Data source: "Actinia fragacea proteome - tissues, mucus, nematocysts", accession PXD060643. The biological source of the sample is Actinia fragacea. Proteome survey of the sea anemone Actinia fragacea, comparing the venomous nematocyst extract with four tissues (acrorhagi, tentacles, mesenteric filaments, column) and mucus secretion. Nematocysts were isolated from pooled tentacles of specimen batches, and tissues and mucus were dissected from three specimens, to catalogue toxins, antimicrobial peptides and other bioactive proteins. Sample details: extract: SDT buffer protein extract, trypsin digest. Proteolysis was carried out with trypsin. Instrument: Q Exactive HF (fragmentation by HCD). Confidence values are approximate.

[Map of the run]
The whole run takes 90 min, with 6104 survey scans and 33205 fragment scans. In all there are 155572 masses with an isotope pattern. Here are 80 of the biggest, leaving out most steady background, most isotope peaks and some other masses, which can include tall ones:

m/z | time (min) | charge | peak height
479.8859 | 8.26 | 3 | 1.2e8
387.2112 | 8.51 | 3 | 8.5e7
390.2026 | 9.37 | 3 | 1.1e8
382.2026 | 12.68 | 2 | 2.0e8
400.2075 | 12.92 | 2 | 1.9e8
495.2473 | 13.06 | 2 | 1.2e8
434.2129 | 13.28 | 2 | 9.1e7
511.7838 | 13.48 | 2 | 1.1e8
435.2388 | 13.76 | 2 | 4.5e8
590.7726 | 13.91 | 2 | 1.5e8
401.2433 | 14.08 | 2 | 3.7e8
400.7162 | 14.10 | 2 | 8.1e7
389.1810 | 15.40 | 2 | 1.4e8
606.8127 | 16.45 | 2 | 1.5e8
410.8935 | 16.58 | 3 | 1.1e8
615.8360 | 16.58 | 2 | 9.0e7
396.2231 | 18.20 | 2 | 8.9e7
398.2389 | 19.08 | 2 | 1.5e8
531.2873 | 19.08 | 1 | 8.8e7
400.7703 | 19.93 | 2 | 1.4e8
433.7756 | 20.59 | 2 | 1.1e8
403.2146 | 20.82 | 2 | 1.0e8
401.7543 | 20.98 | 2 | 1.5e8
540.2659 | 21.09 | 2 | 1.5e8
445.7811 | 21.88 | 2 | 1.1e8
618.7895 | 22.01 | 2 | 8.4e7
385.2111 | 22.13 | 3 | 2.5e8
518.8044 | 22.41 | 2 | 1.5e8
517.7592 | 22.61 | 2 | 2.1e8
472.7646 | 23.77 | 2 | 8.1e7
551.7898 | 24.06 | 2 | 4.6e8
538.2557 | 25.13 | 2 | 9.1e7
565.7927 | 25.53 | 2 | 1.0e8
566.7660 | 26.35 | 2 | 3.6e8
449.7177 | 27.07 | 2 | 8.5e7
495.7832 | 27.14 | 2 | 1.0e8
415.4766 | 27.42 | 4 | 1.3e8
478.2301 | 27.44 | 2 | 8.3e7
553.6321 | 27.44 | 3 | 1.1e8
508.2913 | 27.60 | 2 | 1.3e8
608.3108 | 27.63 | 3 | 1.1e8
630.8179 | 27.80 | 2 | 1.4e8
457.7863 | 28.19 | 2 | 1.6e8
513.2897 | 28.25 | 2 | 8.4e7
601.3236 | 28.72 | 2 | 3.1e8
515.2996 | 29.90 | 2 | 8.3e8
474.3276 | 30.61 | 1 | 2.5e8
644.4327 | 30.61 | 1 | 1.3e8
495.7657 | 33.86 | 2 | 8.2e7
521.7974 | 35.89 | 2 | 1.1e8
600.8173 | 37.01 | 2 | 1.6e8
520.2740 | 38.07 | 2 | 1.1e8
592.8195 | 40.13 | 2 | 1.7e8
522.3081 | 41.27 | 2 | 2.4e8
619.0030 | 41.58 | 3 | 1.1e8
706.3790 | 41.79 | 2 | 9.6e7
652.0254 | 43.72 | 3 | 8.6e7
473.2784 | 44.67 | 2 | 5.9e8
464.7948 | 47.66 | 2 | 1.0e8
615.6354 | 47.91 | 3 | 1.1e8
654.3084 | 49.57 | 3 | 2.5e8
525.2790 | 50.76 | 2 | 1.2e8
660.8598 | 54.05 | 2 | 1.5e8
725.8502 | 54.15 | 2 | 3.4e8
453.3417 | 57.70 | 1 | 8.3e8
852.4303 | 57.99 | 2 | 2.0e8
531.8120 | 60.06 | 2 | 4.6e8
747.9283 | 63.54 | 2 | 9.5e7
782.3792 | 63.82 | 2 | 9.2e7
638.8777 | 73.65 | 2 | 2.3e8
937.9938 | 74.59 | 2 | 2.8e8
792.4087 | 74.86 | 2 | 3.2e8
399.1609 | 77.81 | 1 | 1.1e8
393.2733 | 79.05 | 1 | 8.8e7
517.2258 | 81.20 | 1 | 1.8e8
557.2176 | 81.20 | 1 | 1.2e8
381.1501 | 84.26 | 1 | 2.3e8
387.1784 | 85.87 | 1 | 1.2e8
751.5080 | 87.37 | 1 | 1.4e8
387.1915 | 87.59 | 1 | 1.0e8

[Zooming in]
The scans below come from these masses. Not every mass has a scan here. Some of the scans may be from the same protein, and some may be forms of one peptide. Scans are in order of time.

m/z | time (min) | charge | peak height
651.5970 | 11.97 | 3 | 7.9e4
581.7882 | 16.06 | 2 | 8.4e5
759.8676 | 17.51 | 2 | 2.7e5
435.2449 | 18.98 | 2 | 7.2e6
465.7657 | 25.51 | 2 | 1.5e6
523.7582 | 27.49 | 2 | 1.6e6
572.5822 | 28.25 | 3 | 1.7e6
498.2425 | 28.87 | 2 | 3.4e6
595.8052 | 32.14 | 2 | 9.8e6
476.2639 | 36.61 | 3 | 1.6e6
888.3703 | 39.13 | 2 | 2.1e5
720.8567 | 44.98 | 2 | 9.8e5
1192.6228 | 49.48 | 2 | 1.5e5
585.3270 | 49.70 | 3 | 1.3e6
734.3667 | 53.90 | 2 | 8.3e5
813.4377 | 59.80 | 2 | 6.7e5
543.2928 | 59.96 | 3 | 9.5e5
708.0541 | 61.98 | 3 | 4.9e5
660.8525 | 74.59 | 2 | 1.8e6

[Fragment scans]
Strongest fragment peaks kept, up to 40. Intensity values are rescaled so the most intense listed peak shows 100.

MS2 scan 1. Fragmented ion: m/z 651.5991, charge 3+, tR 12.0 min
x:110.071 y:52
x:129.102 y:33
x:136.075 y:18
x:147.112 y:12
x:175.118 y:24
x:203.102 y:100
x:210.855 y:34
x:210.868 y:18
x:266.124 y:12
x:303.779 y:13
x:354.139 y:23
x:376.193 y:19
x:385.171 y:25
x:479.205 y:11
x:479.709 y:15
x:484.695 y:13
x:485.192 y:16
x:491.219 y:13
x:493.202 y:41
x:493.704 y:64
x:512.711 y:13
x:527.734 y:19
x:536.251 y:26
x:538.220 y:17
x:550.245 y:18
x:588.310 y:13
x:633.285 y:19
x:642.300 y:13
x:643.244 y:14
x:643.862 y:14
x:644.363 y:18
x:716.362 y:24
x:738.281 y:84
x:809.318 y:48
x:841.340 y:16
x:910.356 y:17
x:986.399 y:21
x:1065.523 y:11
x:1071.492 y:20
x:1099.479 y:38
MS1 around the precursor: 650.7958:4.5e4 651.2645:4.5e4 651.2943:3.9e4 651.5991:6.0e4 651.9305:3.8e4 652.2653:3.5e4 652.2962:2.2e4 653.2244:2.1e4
Best match: TPHMTSADNSTASC(+57.02)DNSR with an M+1 precursor
Estimated probability: 90%
Other possibilities: none
Labelled peaks: 738.281 y6; 110.071 imm H; 809.318 y7; 175.118 y1; 376.193 y3; 550.245 b5-H2O; 910.356 y8; 841.340 b8; 512.711 b10-H2O^2+; 491.219 y4

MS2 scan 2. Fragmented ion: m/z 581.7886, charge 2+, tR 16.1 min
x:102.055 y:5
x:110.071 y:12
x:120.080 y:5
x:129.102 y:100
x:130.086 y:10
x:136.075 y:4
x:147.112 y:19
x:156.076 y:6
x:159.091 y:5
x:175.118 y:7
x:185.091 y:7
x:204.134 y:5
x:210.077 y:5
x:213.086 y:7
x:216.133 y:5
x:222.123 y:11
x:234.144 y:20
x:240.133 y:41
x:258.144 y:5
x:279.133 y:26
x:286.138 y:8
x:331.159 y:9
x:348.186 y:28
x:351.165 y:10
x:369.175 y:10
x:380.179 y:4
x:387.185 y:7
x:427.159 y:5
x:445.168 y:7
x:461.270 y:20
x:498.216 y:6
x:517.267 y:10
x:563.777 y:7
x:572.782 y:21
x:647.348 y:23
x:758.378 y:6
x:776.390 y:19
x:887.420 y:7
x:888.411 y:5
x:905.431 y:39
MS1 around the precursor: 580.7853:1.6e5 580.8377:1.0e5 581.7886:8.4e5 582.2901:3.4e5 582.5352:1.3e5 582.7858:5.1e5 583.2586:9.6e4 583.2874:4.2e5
Best match: no peptide assigned

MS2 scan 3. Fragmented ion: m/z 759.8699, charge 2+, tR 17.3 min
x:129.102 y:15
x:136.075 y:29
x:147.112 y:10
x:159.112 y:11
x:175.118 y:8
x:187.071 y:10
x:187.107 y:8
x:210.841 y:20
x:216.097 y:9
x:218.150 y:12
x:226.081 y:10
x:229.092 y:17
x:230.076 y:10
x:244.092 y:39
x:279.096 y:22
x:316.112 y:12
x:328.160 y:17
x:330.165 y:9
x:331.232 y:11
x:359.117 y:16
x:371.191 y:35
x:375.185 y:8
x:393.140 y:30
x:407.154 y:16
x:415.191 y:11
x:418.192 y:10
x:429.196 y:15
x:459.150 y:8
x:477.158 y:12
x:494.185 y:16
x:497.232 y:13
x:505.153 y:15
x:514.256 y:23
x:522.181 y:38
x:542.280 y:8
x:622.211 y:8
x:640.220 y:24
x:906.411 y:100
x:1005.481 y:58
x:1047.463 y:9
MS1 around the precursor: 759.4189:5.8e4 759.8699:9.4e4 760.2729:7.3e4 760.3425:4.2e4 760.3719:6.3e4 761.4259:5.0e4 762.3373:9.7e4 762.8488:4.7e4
Best match: SVNNVVPSQEGSSSK
Estimated probability: 90%
Other possibilities: none
Labelled peaks: 906.411 y9; 1005.481 y10; 514.256 b5; 328.160 int. VNN; 129.102 y1-H2O; 497.232 b5-NH3; 415.191 b4; 159.112 a2; 147.112 y1; 187.107 b2

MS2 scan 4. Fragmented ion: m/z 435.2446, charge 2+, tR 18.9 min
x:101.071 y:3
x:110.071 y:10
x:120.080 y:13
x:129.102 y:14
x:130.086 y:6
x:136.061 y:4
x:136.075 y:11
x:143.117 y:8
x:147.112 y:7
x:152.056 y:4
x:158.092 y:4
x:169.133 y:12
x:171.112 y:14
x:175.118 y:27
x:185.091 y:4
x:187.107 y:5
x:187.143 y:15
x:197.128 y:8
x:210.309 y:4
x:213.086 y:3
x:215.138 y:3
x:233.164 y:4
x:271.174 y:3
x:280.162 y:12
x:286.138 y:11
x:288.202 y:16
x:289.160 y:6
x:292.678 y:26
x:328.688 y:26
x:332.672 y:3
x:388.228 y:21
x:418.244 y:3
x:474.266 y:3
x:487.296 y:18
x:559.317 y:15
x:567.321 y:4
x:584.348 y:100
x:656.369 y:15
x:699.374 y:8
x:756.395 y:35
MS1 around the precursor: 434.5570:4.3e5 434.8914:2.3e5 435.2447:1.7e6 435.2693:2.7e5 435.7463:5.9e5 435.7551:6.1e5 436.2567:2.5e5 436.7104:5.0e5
Best match: IGDPVVNR
Estimated probability: 99%
Other possibilities: none
Labelled peaks: 584.348 y5; 756.395 y7; 175.118 y1; 292.678 y5^2+; 388.228 y3; 487.296 y4; 171.112 b2; 169.133 int. PV-CO; 286.138 b3; 699.374 y6; 197.128 int. PV; 143.117 a2; 289.160 y2; 567.321 y5-NH3; 158.092 y1-NH3; 185.091 int. DP-CO; 213.086 int. DP

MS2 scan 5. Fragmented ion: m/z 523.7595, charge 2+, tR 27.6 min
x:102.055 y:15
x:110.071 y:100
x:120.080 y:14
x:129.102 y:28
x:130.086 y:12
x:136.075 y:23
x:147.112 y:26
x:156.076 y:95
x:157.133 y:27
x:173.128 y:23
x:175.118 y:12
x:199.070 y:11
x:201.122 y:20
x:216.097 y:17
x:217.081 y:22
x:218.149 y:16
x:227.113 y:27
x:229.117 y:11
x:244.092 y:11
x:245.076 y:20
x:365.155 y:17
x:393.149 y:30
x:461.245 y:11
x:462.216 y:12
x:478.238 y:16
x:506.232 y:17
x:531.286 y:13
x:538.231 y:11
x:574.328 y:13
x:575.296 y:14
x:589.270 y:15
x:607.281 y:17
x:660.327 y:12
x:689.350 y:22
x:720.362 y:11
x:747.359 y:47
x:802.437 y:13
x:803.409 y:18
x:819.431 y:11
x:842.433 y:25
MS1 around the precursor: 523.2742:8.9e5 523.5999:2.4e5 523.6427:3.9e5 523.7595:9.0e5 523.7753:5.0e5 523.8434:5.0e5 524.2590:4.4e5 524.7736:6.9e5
Best match: ADISELENR
Estimated probability: 85%
Other possibilities: another sequence or form [15%]
Labelled peaks: 747.359 y6; 842.433 y7-H2O; 102.055 imm E; 531.286 y4; 175.118 y1; 660.327 y5

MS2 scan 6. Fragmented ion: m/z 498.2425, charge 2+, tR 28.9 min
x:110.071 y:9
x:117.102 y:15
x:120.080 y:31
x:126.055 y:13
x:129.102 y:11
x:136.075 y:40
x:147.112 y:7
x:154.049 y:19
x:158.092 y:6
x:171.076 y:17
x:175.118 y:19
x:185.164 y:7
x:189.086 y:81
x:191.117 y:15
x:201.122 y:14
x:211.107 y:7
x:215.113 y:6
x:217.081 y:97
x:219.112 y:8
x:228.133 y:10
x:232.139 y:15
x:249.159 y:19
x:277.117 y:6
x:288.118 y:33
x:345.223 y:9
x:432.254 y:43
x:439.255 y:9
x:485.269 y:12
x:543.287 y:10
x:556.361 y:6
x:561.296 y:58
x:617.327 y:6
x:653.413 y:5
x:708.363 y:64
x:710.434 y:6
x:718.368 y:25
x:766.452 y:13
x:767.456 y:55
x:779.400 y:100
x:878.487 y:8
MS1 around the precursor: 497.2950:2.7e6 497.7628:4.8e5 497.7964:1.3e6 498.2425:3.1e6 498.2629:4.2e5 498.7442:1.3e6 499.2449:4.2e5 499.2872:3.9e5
Best match: SEAFESLGR
Estimated probability: 99%
Other possibilities: none
Labelled peaks: 779.400 y7; 217.081 b2; 189.086 a2; 708.363 y6; 561.296 y5; 432.254 y4; 288.118 b3; 120.080 imm F; 175.118 y1; 232.139 y2; 191.117 int. AF-CO; 201.122 int. SL; 543.287 y5-H2O; 345.223 y3; 219.112 int. AF; 158.092 y1-NH3; 215.113 y2-NH3; 277.117 int. FE

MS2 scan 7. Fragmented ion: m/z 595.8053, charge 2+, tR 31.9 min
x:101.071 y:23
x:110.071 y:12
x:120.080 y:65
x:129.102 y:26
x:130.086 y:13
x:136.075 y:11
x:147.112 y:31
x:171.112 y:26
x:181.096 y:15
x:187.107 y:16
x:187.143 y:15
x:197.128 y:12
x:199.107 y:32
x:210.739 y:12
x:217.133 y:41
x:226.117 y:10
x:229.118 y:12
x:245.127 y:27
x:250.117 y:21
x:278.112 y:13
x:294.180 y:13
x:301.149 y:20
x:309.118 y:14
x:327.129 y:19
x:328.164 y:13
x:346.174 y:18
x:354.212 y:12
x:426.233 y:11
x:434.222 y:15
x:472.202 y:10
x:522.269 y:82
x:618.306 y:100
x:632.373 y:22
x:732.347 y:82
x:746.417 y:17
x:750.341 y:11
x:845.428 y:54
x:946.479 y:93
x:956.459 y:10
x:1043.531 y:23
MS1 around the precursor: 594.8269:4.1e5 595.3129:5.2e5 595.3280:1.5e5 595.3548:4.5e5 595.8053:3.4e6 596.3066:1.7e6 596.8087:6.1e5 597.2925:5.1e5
Best match: FPTINPSTGEK
Estimated probability: 99%
Other possibilities: none
Labelled peaks: 618.306 y6; 946.479 y9; 522.269 y10^2+; 732.347 y7; 120.080 imm F; 845.428 y8; 217.133 a2; 199.107 int. PT; 147.112 y1; 245.127 b2; 129.102 y1-H2O; 171.112 int. PT-CO; 1043.531 y10; 346.174 b3; 181.096 int. PT-H2O; 434.222 y4; 130.086 y1-NH3; 328.164 b3-H2O; 426.233 int. PTIN; 472.202 int. PSTGE

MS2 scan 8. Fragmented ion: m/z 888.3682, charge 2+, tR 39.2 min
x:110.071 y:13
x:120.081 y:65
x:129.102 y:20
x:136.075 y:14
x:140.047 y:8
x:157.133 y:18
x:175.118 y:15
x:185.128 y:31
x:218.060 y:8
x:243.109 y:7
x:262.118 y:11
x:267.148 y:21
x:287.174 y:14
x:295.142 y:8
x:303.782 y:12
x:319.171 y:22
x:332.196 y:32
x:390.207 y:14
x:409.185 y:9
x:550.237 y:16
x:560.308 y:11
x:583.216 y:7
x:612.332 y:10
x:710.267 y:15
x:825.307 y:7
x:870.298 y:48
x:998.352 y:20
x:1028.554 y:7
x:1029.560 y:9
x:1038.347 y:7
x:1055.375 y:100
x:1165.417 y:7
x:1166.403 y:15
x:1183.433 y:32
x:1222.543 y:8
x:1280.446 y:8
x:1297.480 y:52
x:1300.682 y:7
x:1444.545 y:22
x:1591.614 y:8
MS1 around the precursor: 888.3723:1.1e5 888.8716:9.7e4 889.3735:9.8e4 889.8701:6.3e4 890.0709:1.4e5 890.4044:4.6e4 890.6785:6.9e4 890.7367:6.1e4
Best match: ALFFNQGQC(+57.02)C(+57.02)C(+57.02)AGSR
Estimated probability: 99%
Other possibilities: none
Labelled peaks: 1055.375 y9; 120.081 imm F; 1297.480 y11; 870.298 y7; 332.196 b3; 1183.433 y10; 185.128 b2; 319.171 y3; 1444.545 y12; 267.148 int. FF-CO; 998.352 y8; 157.133 a2; 550.237 y5; 710.267 y6; 1166.403 y10-NH3; 175.118 y1; 390.207 y4; 262.118 int. FN; 409.185 int. FFN; 1280.446 y11-NH3; 295.142 int. FF; 1591.614 y13; 1165.417 y10-H2O; 1038.347 y9-NH3; 243.109 int. NQ; 583.216 y10-H2O^2+

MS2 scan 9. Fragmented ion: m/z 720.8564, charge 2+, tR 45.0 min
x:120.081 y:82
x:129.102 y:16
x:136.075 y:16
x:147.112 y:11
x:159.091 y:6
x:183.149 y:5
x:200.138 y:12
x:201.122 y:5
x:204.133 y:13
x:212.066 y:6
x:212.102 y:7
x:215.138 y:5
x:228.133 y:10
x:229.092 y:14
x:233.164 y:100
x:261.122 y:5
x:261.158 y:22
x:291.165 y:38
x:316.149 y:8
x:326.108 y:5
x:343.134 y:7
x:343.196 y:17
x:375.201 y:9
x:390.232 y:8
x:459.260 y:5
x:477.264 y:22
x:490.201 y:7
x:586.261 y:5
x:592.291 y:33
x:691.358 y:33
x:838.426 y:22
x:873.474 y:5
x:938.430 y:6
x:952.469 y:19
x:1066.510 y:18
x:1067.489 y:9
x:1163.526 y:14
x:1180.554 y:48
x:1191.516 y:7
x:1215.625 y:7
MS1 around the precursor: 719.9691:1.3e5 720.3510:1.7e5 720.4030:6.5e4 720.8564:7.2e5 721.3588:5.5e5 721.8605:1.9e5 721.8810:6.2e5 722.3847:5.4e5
Best match: FINNNFVDSVSGK
Estimated probability: 99%
Other possibilities: none
Labelled peaks: 233.164 a2; 120.081 imm F; 1180.554 y11; 291.165 y3; 592.291 y6; 691.358 y7; 838.426 y8; 261.158 b2; 477.264 y5; 952.469 y9; 1066.510 y10; 129.102 y1-H2O; 229.092 int. NN; 1163.526 y11-NH3; 204.133 y2; 200.138 int. IN-CO; 147.112 y1; 228.133 int. IN; 375.201 b3; 390.232 y4; 343.134 int. NNN; 490.201 int. NNNF; 586.261 b5-NH3

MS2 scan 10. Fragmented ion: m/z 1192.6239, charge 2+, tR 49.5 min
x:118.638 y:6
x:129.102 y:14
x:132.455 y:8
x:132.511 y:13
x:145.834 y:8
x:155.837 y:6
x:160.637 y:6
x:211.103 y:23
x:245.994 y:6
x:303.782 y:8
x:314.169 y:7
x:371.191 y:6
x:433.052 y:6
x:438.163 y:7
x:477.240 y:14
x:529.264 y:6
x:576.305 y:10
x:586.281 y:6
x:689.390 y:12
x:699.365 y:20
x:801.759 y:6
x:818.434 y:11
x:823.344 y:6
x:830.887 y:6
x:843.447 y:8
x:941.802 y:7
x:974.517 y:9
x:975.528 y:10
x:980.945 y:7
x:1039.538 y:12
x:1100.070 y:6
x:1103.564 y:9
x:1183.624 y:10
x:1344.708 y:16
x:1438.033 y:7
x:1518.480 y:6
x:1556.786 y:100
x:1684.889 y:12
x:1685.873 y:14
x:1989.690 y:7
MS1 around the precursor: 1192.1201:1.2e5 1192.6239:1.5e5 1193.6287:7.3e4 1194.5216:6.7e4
Best match: ALEQSGLKPDQLEGVEIVGGSTR with an M+1 precursor
Estimated probability: 99%
Other possibilities: none
Labelled peaks: 1556.786 y15; 699.365 b7; 1344.708 y13; 477.240 y5; 1039.538 b10; 1684.889 y16; 689.390 y7; 818.434 y8; 576.305 y6; 975.528 y10 isotope; 1103.564 y11; 974.517 y10; 314.169 b3; 1100.070 y21^2+; 586.281 b6; 371.191 int. LEQ; 529.264 b5

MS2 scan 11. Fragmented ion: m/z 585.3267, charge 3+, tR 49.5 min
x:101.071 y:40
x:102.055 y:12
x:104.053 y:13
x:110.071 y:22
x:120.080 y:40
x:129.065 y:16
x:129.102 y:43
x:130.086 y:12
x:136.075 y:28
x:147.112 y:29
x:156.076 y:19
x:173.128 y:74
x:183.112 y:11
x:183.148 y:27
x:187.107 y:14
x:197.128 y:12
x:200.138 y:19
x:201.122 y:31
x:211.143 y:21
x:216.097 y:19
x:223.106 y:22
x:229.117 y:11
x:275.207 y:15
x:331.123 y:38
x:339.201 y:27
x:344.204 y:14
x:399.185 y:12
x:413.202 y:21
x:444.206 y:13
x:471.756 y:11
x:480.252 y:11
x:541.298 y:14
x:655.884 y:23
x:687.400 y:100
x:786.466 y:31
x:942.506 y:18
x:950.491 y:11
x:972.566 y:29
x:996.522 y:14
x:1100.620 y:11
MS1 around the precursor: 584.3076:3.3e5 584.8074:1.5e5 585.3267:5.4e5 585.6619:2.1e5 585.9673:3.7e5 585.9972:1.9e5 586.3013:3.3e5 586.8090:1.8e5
Best match: TNDLPIQSVVPSLDKK
Estimated probability: 99%
Other possibilities: none
Labelled peaks: 687.400 y6; 129.102 y1-H2O; 101.071 imm Q; 331.123 b3; 786.466 y7; 147.112 y1; 972.566 y9; 339.201 int. PIQ; 655.884 y12^2+; 413.202 int. PSLD; 216.097 b2; 275.207 y2; 541.298 int. PSLDK; 344.204 y6^2+; 187.107 y3-NH3^2+; 444.206 b4; 130.086 y1-NH3; 950.491 b9-H2O; 1100.620 y10

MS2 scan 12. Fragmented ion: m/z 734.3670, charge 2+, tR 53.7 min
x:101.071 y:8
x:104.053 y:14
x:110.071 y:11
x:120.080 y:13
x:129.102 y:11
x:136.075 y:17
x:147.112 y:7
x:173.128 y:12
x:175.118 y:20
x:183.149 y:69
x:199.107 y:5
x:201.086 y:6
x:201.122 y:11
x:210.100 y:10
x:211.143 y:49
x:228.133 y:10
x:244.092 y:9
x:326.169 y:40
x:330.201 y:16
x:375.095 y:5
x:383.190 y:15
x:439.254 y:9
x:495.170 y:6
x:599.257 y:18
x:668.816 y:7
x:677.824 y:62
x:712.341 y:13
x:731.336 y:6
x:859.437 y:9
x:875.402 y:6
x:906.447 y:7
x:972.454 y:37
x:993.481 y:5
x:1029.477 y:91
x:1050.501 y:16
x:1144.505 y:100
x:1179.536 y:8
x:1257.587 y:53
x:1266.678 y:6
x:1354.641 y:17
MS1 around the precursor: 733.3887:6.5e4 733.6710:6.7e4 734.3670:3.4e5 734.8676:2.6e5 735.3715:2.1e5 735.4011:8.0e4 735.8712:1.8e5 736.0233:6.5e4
Best match: IPLDGPYLC(+57.02)YTR
Estimated probability: 99%
Other possibilities: none
Labelled peaks: 1144.505 y9; 1029.477 y8; 183.149 a2; 677.824 y11^2+; 1257.587 y10; 211.143 b2; 326.169 int. PLD; 972.454 y7; 175.118 y1; 599.257 y4; 136.075 imm Y; 1354.641 y11; 383.190 int. PLDG; 712.341 y5; 439.254 b4; 668.816 y11-H2O^2+; 875.402 y6

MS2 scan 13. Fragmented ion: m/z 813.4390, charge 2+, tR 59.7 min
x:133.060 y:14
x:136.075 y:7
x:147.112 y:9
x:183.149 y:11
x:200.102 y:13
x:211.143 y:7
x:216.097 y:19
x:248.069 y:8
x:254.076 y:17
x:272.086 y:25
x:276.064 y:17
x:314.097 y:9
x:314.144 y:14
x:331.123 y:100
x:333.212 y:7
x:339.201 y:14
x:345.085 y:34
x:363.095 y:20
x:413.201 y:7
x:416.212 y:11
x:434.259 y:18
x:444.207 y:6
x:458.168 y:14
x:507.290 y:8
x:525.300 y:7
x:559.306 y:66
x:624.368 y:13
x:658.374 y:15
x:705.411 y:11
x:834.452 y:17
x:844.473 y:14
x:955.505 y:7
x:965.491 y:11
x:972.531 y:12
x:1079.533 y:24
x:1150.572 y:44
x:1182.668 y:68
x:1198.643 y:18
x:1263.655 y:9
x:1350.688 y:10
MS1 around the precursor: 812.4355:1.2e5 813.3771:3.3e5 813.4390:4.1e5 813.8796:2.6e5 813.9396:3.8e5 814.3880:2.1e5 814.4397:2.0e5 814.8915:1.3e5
Relative to scan 11, the neutral mass is about 128.09 Da lighter. The peaks in common include scan 11's b2, b3, b4 and y1. Shifted by that mass: that scan's y6 to 559.306 (y5 here), y7 to 658.374 (y6 here), y9 to 844.473 (y8 here), y10 to 972.531 (y9 here).
Best match: TNDLPIQSVVPSLDK
Estimated probability: 99%
Other possibilities: none
Labelled peaks: 331.123 b3; 1182.668 y11; 559.306 y5; 216.097 b2; 658.374 y6; 844.473 y8; 339.201 int. PIQ; 624.368 int. PIQSVV; 972.531 y9; 183.149 int. LP-CO; 416.212 a4; 314.097 b3-NH3; 147.112 y1; 955.505 y9-NH3; 413.201 int. PSLD; 211.143 int. LP; 525.300 int. PIQSV; 444.207 b4

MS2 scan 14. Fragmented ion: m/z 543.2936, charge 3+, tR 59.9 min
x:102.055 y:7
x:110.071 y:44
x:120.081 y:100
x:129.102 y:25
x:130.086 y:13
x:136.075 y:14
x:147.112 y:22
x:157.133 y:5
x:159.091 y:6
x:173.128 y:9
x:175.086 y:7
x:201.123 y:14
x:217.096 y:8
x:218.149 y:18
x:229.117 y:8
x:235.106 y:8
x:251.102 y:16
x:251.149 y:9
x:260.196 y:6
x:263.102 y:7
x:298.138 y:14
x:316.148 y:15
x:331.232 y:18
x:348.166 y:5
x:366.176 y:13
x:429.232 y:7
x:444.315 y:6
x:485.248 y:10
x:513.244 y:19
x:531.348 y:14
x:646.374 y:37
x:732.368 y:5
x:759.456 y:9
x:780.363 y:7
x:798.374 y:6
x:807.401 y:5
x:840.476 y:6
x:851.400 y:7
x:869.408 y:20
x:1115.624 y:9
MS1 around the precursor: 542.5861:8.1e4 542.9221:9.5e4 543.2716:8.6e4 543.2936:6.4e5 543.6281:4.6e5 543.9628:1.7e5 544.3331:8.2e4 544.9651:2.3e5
Best match: FDLHPSTAIDSILAK
Estimated probability: 99%
Other possibilities: none
Labelled peaks: 120.081 imm F; 110.071 imm H; 646.374 y6; 129.102 y1-H2O; 147.112 y1; 869.408 b8; 513.244 b4; 331.232 y3; 218.149 y2; 316.148 int. IDS; 201.123 y2-NH3; 298.138 int. IDS-H2O; 531.348 y5; 130.086 y1-NH3; 366.176 int. DLH; 485.248 a4; 1115.624 y11; 759.456 y7; 251.149 int. LH; 229.117 int. DL; 235.106 a2; 851.400 b8-H2O; 780.363 b7-H2O; 263.102 b2; 429.232 int. IDSI; 798.374 b7; 444.315 y4

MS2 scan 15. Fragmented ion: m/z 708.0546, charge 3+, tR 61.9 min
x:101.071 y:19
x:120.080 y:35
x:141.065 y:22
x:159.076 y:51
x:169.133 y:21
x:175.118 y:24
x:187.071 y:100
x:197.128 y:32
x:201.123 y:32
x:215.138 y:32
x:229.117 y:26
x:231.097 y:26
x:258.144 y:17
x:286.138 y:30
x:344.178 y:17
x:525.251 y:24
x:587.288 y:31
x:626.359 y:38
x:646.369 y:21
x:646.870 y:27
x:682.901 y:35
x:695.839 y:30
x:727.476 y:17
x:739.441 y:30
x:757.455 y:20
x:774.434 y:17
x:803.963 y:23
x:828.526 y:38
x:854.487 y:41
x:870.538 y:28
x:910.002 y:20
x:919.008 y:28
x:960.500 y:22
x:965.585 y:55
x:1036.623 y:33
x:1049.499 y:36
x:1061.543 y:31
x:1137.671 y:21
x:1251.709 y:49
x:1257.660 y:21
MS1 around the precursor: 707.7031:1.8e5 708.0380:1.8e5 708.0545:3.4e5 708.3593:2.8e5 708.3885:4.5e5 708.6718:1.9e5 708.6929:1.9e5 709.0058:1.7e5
Best match: GEVETELINTAHTNVLLLR
Estimated probability: 99%
Other possibilities: none
Labelled peaks: 187.071 b2; 965.585 y8; 159.076 a2; 1251.709 y11; 854.487 y15^2+; 828.526 y7; 626.359 y11^2+; 682.901 y12^2+; 1036.623 y9; 201.123 int. EV-CO; 739.441 y13^2+; 286.138 b3; 919.008 y16^2+; 231.097 int. ET; 229.117 int. EV; 175.118 y1; 803.963 y14^2+; 1137.671 y10; 910.002 y16-H2O^2+; 727.476 y6; 344.178 int. TEL; 258.144 a3
Likely interfering peptide: FQEFNSLPVTGELDQATVK, 3+, precursor 708.36. Ions: 774.434 y7; 960.500 y9; 1061.543 y10; 1257.660 y12

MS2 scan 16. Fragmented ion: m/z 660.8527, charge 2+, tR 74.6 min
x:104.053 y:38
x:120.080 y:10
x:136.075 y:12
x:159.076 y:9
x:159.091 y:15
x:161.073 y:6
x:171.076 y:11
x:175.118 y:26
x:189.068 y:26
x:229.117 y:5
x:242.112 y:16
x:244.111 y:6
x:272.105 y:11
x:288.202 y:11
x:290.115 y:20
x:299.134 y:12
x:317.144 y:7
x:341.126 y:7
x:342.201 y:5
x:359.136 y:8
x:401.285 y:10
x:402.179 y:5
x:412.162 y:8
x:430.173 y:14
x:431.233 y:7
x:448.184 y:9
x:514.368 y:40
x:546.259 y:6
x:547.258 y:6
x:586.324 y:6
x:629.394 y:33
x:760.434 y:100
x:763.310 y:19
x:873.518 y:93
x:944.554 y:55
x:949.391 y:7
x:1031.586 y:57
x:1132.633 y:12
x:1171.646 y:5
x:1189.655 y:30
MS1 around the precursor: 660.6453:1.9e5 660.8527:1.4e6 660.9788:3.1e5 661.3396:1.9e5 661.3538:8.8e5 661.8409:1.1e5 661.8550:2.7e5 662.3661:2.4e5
Best match: MGTSAIMDLLLR
Estimated probability: 99%
Other possibilities: none
Labelled peaks: 760.434 y6; 873.518 y7; 1031.586 y9; 944.554 y8; 514.368 y4; 104.053 imm M; 629.394 y5; 1189.655 y11; 175.118 y1; 189.068 b2; 290.115 b3; 430.173 b5-H2O; 1132.633 y10; 288.202 y2; 272.105 b3-H2O; 401.285 y3; 448.184 b5; 159.076 int. GT; 359.136 b4-H2O; 317.144 int. GTSA; 586.324 y11-H2O^2+; 161.073 a2; 342.201 int. DLL; 1171.646 y11-H2O; 229.117 int. DL

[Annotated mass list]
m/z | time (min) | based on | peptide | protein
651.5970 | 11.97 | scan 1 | TPHMTSADNSTASC(+57.02)DNSR with an M+1 precursor | Serine/threonine-protein phosphatase 6 regulatory subunit 3-like (A0A6P8IGW5)
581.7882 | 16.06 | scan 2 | unassigned | -
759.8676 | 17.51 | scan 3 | SVNNVVPSQEGSSSK | Heat shock 70 kDa protein 4-like isoform X1 (A0A6P8I4K5)
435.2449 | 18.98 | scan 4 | IGDPVVNR | Heat shock 70 kDa protein 4-like isoform X1 (A0A6P8I4K5)
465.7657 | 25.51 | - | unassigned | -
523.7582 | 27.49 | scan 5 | ADISELENR | Leucine zipper transcription factor-like protein 1 (A0A6P8IBW7)
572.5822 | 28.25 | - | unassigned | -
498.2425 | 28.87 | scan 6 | SEAFESLGR | Heat shock 70 kDa protein 4-like isoform X1 (A0A6P8I4K5)
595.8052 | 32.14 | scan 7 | FPTINPSTGEK | Aldehyde dehydrogenase, mitochondrial-like (A0A6P8H691)
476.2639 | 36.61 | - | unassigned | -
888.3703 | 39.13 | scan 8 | ALFFNQGQC(+57.02)C(+57.02)C(+57.02)AGSR | Aldehyde dehydrogenase, mitochondrial-like (A0A6P8H691)
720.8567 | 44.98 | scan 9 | FINNNFVDSVSGK | Aldehyde dehydrogenase, mitochondrial-like (A0A6P8H691)
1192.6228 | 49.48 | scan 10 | ALEQSGLKPDQLEGVEIVGGSTR with an M+1 precursor | Heat shock 70 kDa protein 4-like isoform X1 (A0A6P8I4K5)
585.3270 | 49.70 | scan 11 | TNDLPIQSVVPSLDKK | Heat shock 70 kDa protein 4-like isoform X1 (A0A6P8I4K5)
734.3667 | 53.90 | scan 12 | IPLDGPYLC(+57.02)YTR | Aldehyde dehydrogenase, mitochondrial-like (A0A6P8H691)
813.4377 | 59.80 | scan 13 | TNDLPIQSVVPSLDK | Heat shock 70 kDa protein 4-like isoform X1 (A0A6P8I4K5)
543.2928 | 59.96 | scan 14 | FDLHPSTAIDSILAK | Serine/threonine-protein phosphatase 6 regulatory subunit 3-like (A0A6P8IGW5)
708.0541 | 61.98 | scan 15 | GEVETELINTAHTNVLLLR | Leucine zipper transcription factor-like protein 1 (A0A6P8IBW7)
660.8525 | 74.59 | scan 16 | MGTSAIMDLLLR | Serine/threonine-protein phosphatase 6 regulatory subunit 3-like (A0A6P8IGW5)

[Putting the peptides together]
- Scans 1, 14 and 16: 3 peptides of Serine/threonine-protein phosphatase 6 regulatory subunit 3-like (LOC116301048, A0A6P8IGW5, Actinia tenebrosa). These scans cover residues 5-19, 157-168 and 909-926 of its 994 residues.
- Scans 3, 4, 6, 10, 11 and 13: 6 peptides of Heat shock 70 kDa protein 4-like isoform X1 (LOC116299018, A0A6P8I4K5, Actinia tenebrosa). These scans cover residues 322-344, 461-475, 579-594, 683-690 and 698-706 of its 843 residues.
- Scans 5 and 15: 2 peptides of Leucine zipper transcription factor-like protein 1 (LOC116298142, A0A6P8IBW7, Actinia tenebrosa). These scans cover residues 66-84 and 99-107 of its 303 residues.
- Scans 7, 8, 9 and 12: 4 peptides of Aldehyde dehydrogenase, mitochondrial-like (LOC116289167, A0A6P8H691, Actinia tenebrosa). These scans cover residues 47-59, 61-71, 168-179 and 317-331 of its 524 residues.